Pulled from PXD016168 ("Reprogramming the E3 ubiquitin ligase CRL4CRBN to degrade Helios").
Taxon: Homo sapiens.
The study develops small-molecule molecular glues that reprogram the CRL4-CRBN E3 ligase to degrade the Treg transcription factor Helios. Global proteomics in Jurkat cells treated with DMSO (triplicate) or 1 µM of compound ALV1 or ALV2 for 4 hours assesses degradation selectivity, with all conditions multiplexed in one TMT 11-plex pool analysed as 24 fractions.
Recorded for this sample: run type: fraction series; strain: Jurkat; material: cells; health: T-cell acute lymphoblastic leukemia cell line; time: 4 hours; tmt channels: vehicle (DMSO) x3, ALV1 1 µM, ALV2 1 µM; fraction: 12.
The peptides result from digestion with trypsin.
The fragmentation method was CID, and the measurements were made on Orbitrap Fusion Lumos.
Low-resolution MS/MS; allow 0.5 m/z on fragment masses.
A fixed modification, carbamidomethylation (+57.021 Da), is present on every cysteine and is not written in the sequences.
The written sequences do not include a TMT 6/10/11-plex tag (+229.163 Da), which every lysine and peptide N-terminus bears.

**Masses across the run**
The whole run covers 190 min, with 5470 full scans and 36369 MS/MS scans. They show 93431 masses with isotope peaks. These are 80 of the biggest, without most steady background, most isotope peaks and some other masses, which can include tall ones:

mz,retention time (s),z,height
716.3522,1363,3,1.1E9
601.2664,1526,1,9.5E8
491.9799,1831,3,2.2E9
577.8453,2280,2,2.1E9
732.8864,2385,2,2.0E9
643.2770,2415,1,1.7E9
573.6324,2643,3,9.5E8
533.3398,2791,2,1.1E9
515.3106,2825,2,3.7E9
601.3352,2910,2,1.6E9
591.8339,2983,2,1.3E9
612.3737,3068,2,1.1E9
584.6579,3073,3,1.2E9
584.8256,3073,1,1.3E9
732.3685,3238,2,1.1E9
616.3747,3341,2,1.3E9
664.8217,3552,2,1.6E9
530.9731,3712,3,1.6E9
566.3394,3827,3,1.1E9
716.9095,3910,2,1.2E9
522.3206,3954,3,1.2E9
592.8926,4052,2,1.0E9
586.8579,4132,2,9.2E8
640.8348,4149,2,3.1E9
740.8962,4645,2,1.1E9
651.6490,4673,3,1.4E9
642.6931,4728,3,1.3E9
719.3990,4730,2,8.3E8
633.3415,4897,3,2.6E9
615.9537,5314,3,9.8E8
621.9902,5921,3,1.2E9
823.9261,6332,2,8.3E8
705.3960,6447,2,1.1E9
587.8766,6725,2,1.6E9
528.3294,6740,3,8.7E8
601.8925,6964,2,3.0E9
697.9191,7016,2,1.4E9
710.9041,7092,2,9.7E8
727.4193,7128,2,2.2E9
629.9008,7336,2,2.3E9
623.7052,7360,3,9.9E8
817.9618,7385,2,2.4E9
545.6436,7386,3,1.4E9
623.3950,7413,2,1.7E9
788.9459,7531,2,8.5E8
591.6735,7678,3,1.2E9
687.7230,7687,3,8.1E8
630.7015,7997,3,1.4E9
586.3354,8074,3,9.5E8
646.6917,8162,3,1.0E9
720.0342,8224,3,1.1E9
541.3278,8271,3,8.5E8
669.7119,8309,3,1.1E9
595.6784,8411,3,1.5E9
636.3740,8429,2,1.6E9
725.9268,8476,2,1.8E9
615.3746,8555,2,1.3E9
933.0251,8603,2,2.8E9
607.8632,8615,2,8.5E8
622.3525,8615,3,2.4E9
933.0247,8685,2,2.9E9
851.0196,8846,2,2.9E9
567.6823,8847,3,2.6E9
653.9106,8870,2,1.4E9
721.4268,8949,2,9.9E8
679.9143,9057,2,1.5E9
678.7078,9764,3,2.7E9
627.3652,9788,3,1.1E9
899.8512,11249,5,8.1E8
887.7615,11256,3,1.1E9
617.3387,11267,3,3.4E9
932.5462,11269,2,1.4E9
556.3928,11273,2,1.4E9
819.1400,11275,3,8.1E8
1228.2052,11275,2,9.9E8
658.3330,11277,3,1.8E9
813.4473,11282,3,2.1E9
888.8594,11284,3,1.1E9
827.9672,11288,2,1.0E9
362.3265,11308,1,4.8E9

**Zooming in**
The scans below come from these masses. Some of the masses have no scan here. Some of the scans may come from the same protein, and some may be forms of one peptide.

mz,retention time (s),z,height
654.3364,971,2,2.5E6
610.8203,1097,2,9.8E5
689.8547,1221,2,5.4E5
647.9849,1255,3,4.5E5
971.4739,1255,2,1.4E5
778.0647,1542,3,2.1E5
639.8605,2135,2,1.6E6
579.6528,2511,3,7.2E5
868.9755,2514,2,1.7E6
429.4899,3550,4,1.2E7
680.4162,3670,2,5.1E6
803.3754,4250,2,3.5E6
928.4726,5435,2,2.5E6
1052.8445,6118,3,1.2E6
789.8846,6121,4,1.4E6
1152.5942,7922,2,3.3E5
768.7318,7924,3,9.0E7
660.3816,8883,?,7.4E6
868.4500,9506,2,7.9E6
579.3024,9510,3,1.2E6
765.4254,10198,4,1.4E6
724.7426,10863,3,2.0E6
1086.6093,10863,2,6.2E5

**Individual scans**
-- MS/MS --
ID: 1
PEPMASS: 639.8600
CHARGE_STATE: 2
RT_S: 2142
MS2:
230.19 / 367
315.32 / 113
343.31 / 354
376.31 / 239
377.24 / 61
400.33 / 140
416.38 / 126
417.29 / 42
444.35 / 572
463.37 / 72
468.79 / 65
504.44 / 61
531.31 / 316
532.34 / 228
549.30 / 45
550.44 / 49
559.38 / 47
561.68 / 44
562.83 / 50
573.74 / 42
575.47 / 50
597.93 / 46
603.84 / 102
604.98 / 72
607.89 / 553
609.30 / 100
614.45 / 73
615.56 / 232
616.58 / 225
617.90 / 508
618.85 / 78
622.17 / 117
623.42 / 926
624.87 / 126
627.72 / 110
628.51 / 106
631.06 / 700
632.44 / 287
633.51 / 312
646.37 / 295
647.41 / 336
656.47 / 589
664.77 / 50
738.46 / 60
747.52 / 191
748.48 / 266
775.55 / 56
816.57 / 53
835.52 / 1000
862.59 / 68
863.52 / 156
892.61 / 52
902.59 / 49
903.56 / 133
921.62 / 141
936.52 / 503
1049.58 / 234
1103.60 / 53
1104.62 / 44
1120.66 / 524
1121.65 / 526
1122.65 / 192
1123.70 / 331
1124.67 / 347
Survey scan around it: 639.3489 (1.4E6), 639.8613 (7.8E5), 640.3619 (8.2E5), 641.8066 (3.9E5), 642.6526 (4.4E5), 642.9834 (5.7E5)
Fragment ions: {"y1+ +K": 376.31, "y2+ +S": 463.37, "y3+ +C": 623.42, "y4+ +D": 738.46, "y5+ +P": 835.52, "y6+ +T": 936.52, "y6++": 468.79, "b1+ +L": 343.31, "b2+ +T": 444.35, "b4+ +PD": 656.47, "b5+ +C": 816.57, "b6+ +S": 903.56, "a1+": 315.32, "a2+": 416.38, "precursor-H2O++": 631.06, "y1+ isotope": 377.24}
Best match: LTPDCSK (99%)

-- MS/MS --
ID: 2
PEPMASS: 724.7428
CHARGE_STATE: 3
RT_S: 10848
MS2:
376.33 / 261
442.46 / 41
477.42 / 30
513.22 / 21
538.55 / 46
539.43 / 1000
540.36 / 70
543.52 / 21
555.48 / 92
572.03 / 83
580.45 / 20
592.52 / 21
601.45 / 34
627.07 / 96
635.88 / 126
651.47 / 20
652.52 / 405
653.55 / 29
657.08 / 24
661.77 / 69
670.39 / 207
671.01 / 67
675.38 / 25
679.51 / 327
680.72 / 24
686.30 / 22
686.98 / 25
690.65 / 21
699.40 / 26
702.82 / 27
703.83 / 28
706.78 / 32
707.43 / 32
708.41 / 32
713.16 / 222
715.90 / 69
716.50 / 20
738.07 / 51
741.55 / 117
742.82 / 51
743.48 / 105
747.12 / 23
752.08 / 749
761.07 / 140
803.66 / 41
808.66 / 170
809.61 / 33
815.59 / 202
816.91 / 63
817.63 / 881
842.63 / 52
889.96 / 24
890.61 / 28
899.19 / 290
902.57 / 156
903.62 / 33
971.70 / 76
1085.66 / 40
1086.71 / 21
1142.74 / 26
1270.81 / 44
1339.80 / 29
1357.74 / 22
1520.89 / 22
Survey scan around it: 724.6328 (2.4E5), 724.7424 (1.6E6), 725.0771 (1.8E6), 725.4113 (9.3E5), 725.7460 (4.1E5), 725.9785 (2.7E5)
Fragment ions: {"y1+ +K": 376.33, "y2+ +Y": 539.43, "y3+ +I": 652.52, "y4+ +Y": 815.59, "y5+ +S": 902.57, "y8++ +NGQ": 601.45, "b2+ +VI": 442.46, "b3+ +I": 555.48, "b4+ +W": 741.55, "b5+ +T": 842.63, "b6+ +E": 971.70, "b7+ +N": 1085.66, "b7++": 543.52, "b8+ +G": 1142.74, "b8++": 572.03, "b9+ +Q": 1270.81, "b9++": 635.88, "b10+ +S": 1357.74, "b10++": 679.51, "b11+ +Y": 1520.89, "b11++": 761.07, "b12++ +I": 817.63, "b13++ +Y": 899.19, "b9-H2O++": 627.07, "b10-H2O+": 1339.80, "b10-H2O++": 670.39, "b11-H2O++": 752.08, "b12-H2O++": 808.66, "y2+ isotope": 540.36, "y3+ isotope": 653.55, "y5+ isotope": 903.62, "b7+ isotope": 1086.71}
Best match: VIIWTENGQSYIYK (99%)

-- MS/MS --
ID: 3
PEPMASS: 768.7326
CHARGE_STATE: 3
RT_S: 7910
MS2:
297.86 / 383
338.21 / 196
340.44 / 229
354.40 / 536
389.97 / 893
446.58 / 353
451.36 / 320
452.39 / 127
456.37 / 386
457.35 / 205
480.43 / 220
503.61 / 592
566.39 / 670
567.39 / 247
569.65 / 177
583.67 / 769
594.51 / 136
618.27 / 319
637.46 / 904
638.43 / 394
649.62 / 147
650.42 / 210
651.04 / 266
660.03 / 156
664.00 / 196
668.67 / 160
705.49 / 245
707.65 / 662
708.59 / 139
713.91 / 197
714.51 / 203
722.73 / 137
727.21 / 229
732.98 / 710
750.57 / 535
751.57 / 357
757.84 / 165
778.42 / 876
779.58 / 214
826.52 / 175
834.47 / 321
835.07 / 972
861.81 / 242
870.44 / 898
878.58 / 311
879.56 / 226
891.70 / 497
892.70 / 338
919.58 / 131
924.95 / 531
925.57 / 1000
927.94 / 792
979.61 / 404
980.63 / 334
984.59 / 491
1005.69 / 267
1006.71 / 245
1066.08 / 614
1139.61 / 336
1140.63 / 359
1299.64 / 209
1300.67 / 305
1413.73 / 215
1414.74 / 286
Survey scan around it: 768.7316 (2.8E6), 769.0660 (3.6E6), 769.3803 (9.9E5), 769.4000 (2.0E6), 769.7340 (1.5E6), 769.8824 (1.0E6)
Fragment ions: {"y2+ +YR": 338.21, "y3+ +L": 451.36, "y4+ +D": 566.39, "y5+ +A": 637.46, "y6+ +L": 750.57, "y7+ +Q": 878.58, "y8+ +T": 979.61, "y9+ +C": 1139.61, "y10+ +C": 1299.64, "y10++": 650.42, "y11+ +N": 1413.73, "b2+ +IH": 480.43, "b3+ +N": 594.51, "b3++": 297.86, "b4++ +L": 354.40, "b5++ +A": 389.97, "b6+ +L": 891.70, "b6++": 446.58, "b7+ +N": 1005.69, "b7++": 503.61, "b8++ +C": 583.67, "b10++ +CT": 713.91, "b12++ +QL": 834.47, "b13++ +A": 870.44, "b14++ +D": 927.94, "y11++ or b4+": 707.65, "y4+ isotope": 567.39, "y5+ isotope": 638.43, "y7+ isotope": 879.56, "b6+ isotope": 892.70}
Best match: IHNLALNCCTQLADLYR (99%)

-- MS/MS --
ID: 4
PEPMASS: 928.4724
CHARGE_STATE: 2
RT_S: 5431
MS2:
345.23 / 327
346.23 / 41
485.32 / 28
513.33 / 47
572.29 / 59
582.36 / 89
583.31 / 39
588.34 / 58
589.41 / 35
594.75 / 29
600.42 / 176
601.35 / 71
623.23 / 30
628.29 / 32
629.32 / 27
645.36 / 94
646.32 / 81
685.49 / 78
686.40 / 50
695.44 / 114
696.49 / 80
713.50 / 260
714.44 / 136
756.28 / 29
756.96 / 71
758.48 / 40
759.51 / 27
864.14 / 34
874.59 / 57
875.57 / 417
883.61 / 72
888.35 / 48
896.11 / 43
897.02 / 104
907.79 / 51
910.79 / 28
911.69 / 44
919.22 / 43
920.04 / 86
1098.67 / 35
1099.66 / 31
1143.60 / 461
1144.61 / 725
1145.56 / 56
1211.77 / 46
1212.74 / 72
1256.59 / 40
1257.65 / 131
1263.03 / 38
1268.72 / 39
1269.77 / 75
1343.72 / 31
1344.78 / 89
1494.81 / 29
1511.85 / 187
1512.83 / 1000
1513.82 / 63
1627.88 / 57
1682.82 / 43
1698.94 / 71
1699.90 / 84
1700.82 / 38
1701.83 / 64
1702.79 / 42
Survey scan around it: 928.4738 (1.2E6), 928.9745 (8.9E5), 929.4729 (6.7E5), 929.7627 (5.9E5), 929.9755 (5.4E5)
Fragment ions: {"y5+": 588.34, "y6+ +G": 645.36, "y7+ +L": 758.48, "y10+ +PQC": 1143.60, "y11+ +L": 1256.59, "y12+ +S": 1343.72, "y14+ +PA": 1511.85, "b1+ +D": 345.23, "b3+ +PA": 513.33, "b4+ +S": 600.42, "b5+ +L": 713.50, "b8+ +PQC": 1098.67, "b9+ +L": 1211.77, "b10+ +G": 1268.72, "y6-NH3+": 628.29, "y14-NH3+": 1494.81, "b4-H2O+": 582.36, "b5-H2O+": 695.44, "a3+": 485.32, "a5+": 685.49, "b4-H2O+ isotope": 583.31, "b4+ isotope": 601.35, "b5+ isotope": 714.44}
Best match: DPASLPQCLGPGCVR (99%)

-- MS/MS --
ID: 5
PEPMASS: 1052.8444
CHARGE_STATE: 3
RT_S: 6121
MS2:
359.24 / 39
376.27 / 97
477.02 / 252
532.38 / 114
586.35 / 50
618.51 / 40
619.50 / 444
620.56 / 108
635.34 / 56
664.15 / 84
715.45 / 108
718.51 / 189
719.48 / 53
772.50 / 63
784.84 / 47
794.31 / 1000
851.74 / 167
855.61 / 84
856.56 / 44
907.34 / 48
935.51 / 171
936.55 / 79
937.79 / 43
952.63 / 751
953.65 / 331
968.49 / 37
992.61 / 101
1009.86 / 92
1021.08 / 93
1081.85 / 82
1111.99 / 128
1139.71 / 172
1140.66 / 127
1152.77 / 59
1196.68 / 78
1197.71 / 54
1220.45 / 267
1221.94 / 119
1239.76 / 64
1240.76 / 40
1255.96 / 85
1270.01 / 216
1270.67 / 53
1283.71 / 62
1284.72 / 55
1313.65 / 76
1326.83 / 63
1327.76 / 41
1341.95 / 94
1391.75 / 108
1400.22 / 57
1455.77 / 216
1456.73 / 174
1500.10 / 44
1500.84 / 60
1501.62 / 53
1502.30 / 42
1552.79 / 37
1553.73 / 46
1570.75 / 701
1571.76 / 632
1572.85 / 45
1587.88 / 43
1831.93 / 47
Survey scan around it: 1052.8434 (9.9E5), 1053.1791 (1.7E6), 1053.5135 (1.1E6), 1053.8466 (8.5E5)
Fragment ions: {"y1+ +K": 376.27, "y3+ +GV": 532.38, "y4+ +S": 619.50, "y5+ +V": 718.51, "y6+ +H": 855.61, "y7+ +P": 952.63, "y7++": 477.02, "y8+ +E": 1081.85, "y9+ +A": 1152.77, "y10+ +S": 1239.76, "y11+ +S": 1326.83, "y11++": 664.15, "y13++ +PY": 794.31, "y14++ +D": 851.74, "y18++": 1009.86, "y20++ +GF": 1111.99, "y22++ +GY": 1221.94, "b1+ +E": 359.24, "b3+ +VQ": 586.35, "b4+ +E": 715.45, "b5+ +G": 772.50, "b6+ +Y": 935.51, "b7+ +G": 992.61, "b8+ +F": 1139.71, "b9+ +G": 1196.68, "b10+ +S": 1283.71, "b12+ +GD": 1455.77, "b13+ +D": 1570.75, "b21++": 1220.45, "b22++ +V": 1270.01, "b24++ +SG": 1341.95, "b13-H2O+": 1552.79, "b13-NH3+": 1553.73, "y4+ isotope": 620.56, "y5+ isotope": 719.48, "y6+ isotope": 856.56, "b6+ isotope": 936.55, "y7+ isotope": 953.65, "b8+ isotope": 1140.66, "b9+ isotope": 1197.71, "y10+ isotope": 1240.76, "b10+ isotope": 1284.72, "y11+ isotope": 1327.76, "b12+ isotope": 1456.73, "b13+ isotope": 1571.76}
Best match: EVQEGYGFGSGDDPYSSAEPHVSGVK (99%)

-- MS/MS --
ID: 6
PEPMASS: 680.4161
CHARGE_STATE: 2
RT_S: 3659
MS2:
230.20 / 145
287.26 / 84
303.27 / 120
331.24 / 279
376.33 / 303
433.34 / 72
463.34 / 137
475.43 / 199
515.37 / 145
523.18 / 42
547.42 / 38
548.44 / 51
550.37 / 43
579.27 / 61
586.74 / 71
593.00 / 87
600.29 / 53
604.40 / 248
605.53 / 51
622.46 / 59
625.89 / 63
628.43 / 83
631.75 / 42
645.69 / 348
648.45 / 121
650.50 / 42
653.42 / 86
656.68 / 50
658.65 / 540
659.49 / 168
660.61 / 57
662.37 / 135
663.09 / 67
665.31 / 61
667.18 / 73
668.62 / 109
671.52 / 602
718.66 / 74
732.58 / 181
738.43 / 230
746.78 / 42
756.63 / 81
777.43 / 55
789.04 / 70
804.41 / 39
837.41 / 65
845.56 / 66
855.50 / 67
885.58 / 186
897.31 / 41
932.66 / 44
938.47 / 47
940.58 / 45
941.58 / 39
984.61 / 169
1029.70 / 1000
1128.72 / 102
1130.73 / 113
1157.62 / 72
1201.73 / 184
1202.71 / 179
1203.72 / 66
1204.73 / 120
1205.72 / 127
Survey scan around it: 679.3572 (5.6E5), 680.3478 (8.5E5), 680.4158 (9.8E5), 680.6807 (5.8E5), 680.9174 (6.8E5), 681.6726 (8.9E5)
Fragment ions: {"y1+ +K": 376.33, "y2+ +V": 475.43, "y3+ +E": 604.40, "y4+ +Q": 732.58, "y5+ +L": 845.56, "y6+ +S": 932.66, "y7+ +P": 1029.70, "b1+ +T": 331.24, "b3+ +PS": 515.37, "b4+ +L": 628.43, "b5+ +Q": 756.63, "b6+ +E": 885.58, "b7+ +V": 984.61, "b5-H2O+": 738.43, "a1+": 303.27, "precursor-H2O++": 671.52, "y3+ isotope": 605.53}
Best match: TPSLQEVK (99%)

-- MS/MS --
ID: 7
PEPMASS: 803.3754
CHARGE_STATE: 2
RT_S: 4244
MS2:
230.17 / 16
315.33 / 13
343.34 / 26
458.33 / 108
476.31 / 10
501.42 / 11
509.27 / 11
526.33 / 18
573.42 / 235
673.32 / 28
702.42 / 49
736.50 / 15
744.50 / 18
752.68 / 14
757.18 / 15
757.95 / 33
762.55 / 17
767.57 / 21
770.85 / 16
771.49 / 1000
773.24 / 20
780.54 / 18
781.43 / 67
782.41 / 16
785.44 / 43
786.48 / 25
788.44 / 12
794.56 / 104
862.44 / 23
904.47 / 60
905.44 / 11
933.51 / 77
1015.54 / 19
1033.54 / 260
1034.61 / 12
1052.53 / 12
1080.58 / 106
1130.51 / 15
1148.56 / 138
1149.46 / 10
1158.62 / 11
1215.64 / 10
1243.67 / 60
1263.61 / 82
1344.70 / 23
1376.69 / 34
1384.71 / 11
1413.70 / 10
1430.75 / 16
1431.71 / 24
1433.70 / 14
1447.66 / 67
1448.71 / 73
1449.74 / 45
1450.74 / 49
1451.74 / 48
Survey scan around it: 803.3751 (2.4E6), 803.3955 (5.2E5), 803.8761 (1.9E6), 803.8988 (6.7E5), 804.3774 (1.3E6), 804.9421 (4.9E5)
Fragment ions: {"y4+": 526.33, "y5+ +F": 673.32, "y7+ +CA": 904.47, "y8+ +E": 1033.54, "y9+ +D": 1148.56, "y10+ +D": 1263.61, "b1+ +L": 343.34, "b2+ +D": 458.33, "b3+ +D": 573.42, "b4+ +E": 702.42, "b5+ +C": 862.44, "b6+ +A": 933.51, "b7+ +F": 1080.58, "b8+ +Y": 1243.67, "b9+ +T": 1344.70, "b10+ +S": 1431.71, "precursor-H2O++": 794.56, "y7+ isotope": 905.44, "y8+ isotope": 1034.61, "y9+ isotope": 1149.46}
Best match: LDDECAFYTSR (99%)

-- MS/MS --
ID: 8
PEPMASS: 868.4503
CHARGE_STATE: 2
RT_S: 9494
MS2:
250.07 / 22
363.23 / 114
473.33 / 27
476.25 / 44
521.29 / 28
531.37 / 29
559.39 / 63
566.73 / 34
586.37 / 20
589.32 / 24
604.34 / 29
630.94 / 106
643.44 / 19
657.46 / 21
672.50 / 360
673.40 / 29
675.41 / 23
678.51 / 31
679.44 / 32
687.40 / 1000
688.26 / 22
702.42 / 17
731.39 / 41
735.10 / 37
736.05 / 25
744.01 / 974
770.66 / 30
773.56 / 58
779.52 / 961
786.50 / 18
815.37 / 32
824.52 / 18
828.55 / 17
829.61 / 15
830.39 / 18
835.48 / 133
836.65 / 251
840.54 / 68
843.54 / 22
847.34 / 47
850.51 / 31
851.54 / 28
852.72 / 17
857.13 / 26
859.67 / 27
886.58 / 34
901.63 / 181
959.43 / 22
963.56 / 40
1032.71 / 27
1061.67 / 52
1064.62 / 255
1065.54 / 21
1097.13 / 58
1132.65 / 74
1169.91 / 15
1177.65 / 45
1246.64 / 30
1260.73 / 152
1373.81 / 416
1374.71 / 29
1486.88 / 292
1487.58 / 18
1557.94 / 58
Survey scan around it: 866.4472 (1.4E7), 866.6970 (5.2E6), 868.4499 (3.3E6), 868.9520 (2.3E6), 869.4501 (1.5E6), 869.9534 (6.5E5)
Fragment ions: {"y2+ +AC": 250.07, "y3+ +L": 363.23, "y4+ +I": 476.25, "y5+ +Q": 604.34, "y6+ +A": 675.41, "y7+ +C": 835.48, "y8+ +Q": 963.56, "y9+ +T": 1064.62, "y10+ +I": 1177.65, "b3+ +DTL": 559.39, "b4+ +I": 672.50, "b5+ +T": 773.56, "b6+ +Q": 901.63, "b7+ +C": 1061.67, "b8+ +A": 1132.65, "b9+ +Q": 1260.73, "b10+ +I": 1373.81, "b11+ +L": 1486.88, "b12+ +A": 1557.94, "y5-H2O+": 586.37, "y6-H2O+": 657.46, "a3+": 531.37, "precursor-H2O++": 859.67, "b4+ isotope": 673.40, "y9+ isotope": 1065.54}
Best match: DTLITQCAQILAC (99%)

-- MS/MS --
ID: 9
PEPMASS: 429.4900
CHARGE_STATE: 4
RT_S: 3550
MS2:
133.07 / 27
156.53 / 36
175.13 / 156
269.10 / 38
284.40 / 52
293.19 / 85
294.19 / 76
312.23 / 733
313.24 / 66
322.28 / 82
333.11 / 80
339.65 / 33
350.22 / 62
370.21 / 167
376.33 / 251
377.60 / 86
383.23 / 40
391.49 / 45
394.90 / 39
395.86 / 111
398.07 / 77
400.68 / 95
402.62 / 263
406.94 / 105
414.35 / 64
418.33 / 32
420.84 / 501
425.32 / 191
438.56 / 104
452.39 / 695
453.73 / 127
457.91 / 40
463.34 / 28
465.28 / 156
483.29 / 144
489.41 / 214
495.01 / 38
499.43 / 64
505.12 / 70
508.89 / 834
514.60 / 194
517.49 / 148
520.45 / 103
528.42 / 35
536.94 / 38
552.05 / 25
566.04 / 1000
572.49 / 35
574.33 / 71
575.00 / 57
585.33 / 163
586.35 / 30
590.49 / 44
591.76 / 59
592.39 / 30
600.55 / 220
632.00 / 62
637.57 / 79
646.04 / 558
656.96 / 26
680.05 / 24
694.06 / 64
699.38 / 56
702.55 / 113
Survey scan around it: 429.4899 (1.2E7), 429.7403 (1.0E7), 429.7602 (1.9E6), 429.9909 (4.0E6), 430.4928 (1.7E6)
Fragment ions: {"y1+ +R": 175.13, "y2+ +H": 312.23, "y3+ +L": 425.32, "y4+ +C": 585.33, "y4++": 293.19, "y5+ +N": 699.38, "y5++": 350.22, "y6++ +L": 406.94, "y7++ +L": 463.34, "y8++ +F": 536.94, "b3++ +RQE": 322.28, "b4++ +F": 395.86, "b5++ +L": 452.39, "b6++ +L": 508.89, "b7++ +N": 566.04, "b8++ +C": 646.04, "b9++ +L": 702.55, "y4+ isotope": 586.35}
Best match: RQEFLLNCLHR (99%)

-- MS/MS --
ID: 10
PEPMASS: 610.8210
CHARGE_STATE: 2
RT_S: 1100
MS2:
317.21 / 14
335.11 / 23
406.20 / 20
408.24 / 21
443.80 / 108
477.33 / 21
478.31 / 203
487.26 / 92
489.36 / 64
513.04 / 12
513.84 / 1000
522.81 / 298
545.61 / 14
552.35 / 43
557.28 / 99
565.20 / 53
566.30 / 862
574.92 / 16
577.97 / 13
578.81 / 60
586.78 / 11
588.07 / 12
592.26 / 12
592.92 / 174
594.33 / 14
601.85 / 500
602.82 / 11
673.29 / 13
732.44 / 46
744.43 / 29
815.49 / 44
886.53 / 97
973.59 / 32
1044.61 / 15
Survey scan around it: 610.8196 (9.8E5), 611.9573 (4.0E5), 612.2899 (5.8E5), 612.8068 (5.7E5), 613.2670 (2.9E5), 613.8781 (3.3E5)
Fragment ions: {"y4+": 335.11, "y5+ +A": 406.20, "y6+ +A": 477.33, "y9+ +PSA": 732.44, "b3+ +STA": 489.36, "b6+ +PSA": 744.43, "b7+ +A": 815.49, "b8+ +A": 886.53, "b9+ +S": 973.59, "b10+ +A": 1044.61, "precursor-H2O++": 601.85}
Best match: STAPSAAASASA (99%)

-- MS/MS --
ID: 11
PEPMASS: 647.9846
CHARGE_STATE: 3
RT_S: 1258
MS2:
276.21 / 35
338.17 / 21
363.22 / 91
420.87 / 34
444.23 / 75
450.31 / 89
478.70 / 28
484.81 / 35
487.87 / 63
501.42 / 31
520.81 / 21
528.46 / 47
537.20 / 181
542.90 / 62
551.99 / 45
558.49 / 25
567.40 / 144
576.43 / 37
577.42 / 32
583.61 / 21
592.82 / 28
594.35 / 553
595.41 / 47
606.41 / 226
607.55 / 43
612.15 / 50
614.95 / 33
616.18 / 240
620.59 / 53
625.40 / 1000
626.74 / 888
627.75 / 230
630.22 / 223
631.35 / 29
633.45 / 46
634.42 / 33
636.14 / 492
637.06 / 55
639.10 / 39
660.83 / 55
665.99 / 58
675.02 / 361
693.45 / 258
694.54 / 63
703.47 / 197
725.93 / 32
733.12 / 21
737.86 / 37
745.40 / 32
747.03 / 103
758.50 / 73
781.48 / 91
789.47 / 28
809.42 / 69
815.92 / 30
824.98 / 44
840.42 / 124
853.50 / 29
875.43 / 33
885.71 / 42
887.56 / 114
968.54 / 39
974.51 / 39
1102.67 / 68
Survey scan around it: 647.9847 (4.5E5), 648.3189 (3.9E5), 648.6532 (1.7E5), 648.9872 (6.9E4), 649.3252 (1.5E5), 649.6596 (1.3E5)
Fragment ions: {"y2+ +TR": 276.21, "y3+ +S": 363.22, "y4+ +S": 450.31, "y5+ +S": 537.20, "y6+ +G": 594.35, "y7+ +V": 693.45, "y8+ +M(ox)": 840.42, "y8++": 420.87, "y9+ +Q": 968.54, "y9++": 484.81, "y10++ +S": 528.46, "y11++ +E": 592.82, "b5+": 758.50, "b6+ +E": 887.56, "b7+ +S": 974.51, "b8+ +Q": 1102.67, "b8++": 551.99, "b9++ +M(ox)": 625.40, "b10++ +V": 675.02, "b11++ +G": 703.47, "b12++ +S": 747.03, "y6-H2O+": 576.43, "b13-H2O++": 781.48, "a3+": 501.42, "y6+ isotope": 595.41}
Best match: IEGTQESQM(ox)VGSSSTR (99%)

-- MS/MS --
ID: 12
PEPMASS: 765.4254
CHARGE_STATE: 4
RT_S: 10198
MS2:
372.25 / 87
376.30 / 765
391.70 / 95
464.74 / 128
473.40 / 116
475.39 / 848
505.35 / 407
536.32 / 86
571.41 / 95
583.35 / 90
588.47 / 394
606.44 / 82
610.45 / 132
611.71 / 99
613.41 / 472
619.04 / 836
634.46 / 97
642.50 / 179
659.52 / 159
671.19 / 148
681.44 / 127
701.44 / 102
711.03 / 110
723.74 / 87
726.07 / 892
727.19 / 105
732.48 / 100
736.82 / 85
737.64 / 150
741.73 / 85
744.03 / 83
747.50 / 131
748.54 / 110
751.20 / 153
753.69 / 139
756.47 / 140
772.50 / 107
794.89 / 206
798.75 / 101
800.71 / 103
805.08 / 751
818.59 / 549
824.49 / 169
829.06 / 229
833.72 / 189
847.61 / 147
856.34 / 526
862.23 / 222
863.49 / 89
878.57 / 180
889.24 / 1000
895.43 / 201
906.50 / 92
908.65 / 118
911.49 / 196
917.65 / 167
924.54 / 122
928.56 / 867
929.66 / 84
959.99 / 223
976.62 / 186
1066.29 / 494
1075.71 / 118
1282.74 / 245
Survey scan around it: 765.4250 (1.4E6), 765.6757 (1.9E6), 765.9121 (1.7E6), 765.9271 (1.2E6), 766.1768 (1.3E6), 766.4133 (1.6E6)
Fragment ions: {"y1+ +K": 376.30, "y2+ +V": 475.39, "y3+ +I": 588.47, "y4+ +A": 659.52, "y6+ +GM": 847.61, "y10++": 613.41, "y17++": 889.24, "y18++ +A": 924.54, "y21++ +PGT(fo)": 1066.29, "b5+": 571.41, "b9+": 928.56, "b13+": 1282.74, "b15++ +PA": 726.07, "b20++": 917.65, "b9-NH3+": 911.49, "b20-H2O++": 908.65, "b6+ or y4-NH3+": 642.50, "y5-H2O+ or a8+": 772.50, "b17++ or y15++": 805.08, "b9+ isotope": 929.66}
Best match: GAAAAATGQPGT(fo)APAGTPGAPPLAGMAIVK (35%)

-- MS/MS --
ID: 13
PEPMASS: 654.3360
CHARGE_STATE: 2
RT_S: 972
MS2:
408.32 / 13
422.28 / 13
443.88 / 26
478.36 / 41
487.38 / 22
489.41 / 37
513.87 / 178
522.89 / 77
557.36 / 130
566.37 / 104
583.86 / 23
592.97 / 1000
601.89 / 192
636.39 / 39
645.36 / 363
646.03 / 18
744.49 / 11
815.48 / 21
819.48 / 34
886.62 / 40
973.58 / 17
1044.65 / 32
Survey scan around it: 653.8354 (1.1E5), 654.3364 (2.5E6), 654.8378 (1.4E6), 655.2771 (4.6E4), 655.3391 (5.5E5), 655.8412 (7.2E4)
Relative to scan 10, this peptide measures about 87.03 Da heavier. Recurring here: that scan's b3+, b6+, b7+, b8+ and b10+. Shifted by that mass: that scan's y4+ to 422.28 (y5+ here), y9+ to 819.48 (y10+ here).
Fragment ions: {"y5+": 422.28, "y10+": 819.48, "b3+ +STA": 489.41, "b6+ +PSA": 744.49, "b7+ +A": 815.48, "b8+ +A": 886.62, "b10+ +SA": 1044.65, "precursor-H2O++": 645.36}
Best match: STAPSAAASASAS (99%)

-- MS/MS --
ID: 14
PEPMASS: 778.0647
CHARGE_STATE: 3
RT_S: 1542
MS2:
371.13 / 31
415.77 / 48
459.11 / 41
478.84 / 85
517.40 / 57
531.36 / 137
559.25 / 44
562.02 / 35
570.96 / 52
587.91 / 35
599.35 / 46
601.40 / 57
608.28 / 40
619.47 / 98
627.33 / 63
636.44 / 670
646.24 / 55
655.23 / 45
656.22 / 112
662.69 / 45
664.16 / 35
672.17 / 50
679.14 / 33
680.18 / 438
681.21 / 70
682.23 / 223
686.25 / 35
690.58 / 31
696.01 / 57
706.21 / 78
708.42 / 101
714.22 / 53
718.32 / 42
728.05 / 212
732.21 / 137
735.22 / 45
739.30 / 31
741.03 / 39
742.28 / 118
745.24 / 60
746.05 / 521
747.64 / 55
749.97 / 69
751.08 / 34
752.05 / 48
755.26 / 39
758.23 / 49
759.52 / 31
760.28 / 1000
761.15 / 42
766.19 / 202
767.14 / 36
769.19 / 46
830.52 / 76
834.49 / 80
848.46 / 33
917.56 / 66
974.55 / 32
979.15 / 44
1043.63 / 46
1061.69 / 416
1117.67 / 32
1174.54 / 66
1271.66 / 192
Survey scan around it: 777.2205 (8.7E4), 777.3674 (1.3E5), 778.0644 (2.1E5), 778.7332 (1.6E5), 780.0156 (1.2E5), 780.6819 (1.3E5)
Fragment ions: {"y4+": 619.47, "y5+ +A": 690.58, "y7+ +GS": 834.49, "y10+ +PGE": 1117.67, "y11++ +G": 587.91, "y12+ +P": 1271.66, "y12++": 636.44, "y13++ +S": 680.18, "y14++ +G": 708.42, "y15++ +S": 752.05, "b8+": 830.52, "b9+ +S": 917.56, "b10+ +G": 974.55, "b11+ +S": 1061.69, "b11++": 531.36, "b16++": 749.97, "b22++": 979.15, "b11-H2O+": 1043.63}
Best match: SAAAASAASGSPGPGEGSAGGEK (99%)

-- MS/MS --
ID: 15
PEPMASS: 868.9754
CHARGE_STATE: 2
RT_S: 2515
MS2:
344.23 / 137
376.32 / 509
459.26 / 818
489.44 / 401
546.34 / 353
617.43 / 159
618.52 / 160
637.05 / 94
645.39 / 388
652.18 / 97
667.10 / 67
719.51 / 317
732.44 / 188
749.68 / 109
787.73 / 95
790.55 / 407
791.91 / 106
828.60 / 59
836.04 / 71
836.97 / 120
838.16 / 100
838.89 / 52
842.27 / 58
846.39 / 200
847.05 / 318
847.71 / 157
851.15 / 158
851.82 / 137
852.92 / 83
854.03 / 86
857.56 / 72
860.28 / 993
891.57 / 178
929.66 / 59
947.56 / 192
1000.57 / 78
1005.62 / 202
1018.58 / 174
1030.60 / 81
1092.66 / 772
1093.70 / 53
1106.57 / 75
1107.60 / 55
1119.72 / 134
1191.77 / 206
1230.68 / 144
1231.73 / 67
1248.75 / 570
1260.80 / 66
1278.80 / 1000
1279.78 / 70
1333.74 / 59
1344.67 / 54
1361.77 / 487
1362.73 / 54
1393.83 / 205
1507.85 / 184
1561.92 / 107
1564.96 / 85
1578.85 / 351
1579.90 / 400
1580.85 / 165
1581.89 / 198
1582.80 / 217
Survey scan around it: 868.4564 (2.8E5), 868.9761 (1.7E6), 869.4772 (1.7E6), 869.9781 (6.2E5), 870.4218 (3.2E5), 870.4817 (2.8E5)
Fragment ions: {"y1+ +K": 376.32, "y2+ +I": 489.44, "y3+ +E": 618.52, "y4+ +T": 719.51, "y5+ +A": 790.55, "y6+ +T": 891.57, "y7+ +N": 1005.62, "y8+ +S": 1092.66, "y9+ +V": 1191.77, "y10+ +S": 1278.80, "y11+ +D": 1393.83, "b1+ +N": 344.23, "b2+ +D": 459.26, "b3+ +S": 546.34, "b4+ +V": 645.39, "b5+ +S": 732.44, "b6+ +N": 846.39, "b7+ +T": 947.56, "b8+ +A": 1018.58, "b9+ +T": 1119.72, "b10+ +E": 1248.75, "b11+ +I": 1361.77, "y10-H2O+": 1260.80, "b6-H2O+": 828.60, "b7-H2O+": 929.66, "b8-H2O+": 1000.57, "b10-H2O+": 1230.68, "b11-NH3+": 1344.67, "a4+": 617.43, "a11+": 1333.74, "precursor-H2O++": 860.28, "y8+ isotope": 1093.70, "y10+ isotope": 1279.78, "b11+ isotope": 1362.73}
Best match: NDSVSNTATEIK (99%)

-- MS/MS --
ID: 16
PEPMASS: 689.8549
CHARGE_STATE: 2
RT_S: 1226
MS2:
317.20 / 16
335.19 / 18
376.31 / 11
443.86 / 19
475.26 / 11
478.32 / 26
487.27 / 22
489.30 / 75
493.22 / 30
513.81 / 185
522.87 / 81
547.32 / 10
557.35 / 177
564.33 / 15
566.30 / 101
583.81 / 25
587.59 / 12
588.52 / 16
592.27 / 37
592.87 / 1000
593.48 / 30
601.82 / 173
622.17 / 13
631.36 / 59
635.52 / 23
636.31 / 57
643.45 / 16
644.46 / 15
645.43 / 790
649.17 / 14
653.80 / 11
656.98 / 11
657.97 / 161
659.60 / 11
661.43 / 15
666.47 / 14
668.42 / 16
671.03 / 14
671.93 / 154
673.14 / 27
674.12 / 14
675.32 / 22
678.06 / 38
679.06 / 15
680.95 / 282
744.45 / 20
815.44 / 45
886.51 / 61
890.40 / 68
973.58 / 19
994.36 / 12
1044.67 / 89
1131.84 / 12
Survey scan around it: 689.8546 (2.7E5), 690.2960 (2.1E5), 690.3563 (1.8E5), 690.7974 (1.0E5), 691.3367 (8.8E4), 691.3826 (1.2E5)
Against scan 13, this peptide measures about 71.04 Da heavier. Recurring here: scan 13's b3+, b7+, b8+ and b10+. Shifted by that mass: scan 13's y5+ to 493.22 (y6+ here), y10+ to 890.40 (y11+ here).
Fragment ions: {"y4+": 335.19, "y6+ +SA": 493.22, "y11+": 890.40, "b3+ +STA": 489.30, "b7+": 815.44, "b8+ +A": 886.51, "b10+ +SA": 1044.67, "a5+": 645.43, "precursor-H2O++": 680.95}
Best match: STAPSAAASASASA (90%)

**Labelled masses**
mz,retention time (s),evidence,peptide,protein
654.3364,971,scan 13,STAPSAAASASAS,TRIM28
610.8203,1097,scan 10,STAPSAAASASA,TRIM28
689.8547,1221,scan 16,STAPSAAASASASA,TRIM28
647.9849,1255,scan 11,IEGTQESQM(ox)VGSSSTR,PEAK1
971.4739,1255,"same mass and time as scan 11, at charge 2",IEGTQESQM(ox)VGSSSTR,PEAK1
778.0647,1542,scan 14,SAAAASAASGSPGPGEGSAGGEK,TRIM28
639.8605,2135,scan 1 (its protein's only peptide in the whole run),LTPDCSK,DCAF10 (rests on one peptide)
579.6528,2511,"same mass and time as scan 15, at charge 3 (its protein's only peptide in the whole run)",NDSVSNTATEIK,ANKRD36C (rests on one peptide)
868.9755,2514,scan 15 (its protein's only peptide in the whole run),NDSVSNTATEIK,ANKRD36C (rests on one peptide)
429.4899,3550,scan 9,RQEFLLNCLHR,RALBP1
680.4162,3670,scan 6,TPSLQEVK,TROAP
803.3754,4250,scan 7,LDDECAFYTSR,TROAP
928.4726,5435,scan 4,DPASLPQCLGPGCVR,CXXC1
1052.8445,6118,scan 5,EVQEGYGFGSGDDPYSSAEPHVSGVK,TRIM28
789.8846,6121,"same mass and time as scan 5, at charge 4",EVQEGYGFGSGDDPYSSAEPHVSGVK,TRIM28
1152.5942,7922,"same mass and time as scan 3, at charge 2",IHNLALNCCTQLADLYR,SEC24C
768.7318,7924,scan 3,IHNLALNCCTQLADLYR,SEC24C
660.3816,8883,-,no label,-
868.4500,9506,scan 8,DTLITQCAQILAC,SEC24C
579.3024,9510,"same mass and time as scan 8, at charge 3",DTLITQCAQILAC,SEC24C
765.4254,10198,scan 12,GAAAAATGQPGT(fo)APAGTPGAPPLAGMAIVK (only a guess),"TRIM28, if the peptide is right"
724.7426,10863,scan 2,VIIWTENGQSYIYK,WDR7
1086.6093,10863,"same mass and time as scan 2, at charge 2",VIIWTENGQSYIYK,WDR7

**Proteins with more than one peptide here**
- Scans 3 and 8: 2 peptides of Protein transport protein Sec24C (SEC24C, P53992). These scans cover residues 824-840 and 869-881 of its 1094 residues.
- Scans 5, 10, 13, 14 and 16: 5 peptides of Transcription intermediary factor 1-beta (TRIM28, Q13263). These scans cover residues 9-31, 33-46 and 444-469 of its 835 residues. Scan 12 may belong here too.
- Scans 6 and 7: 2 peptides of Tastin (TROAP, Q12815). These scans cover residues 424-431 and 730-740 of its 778 residues.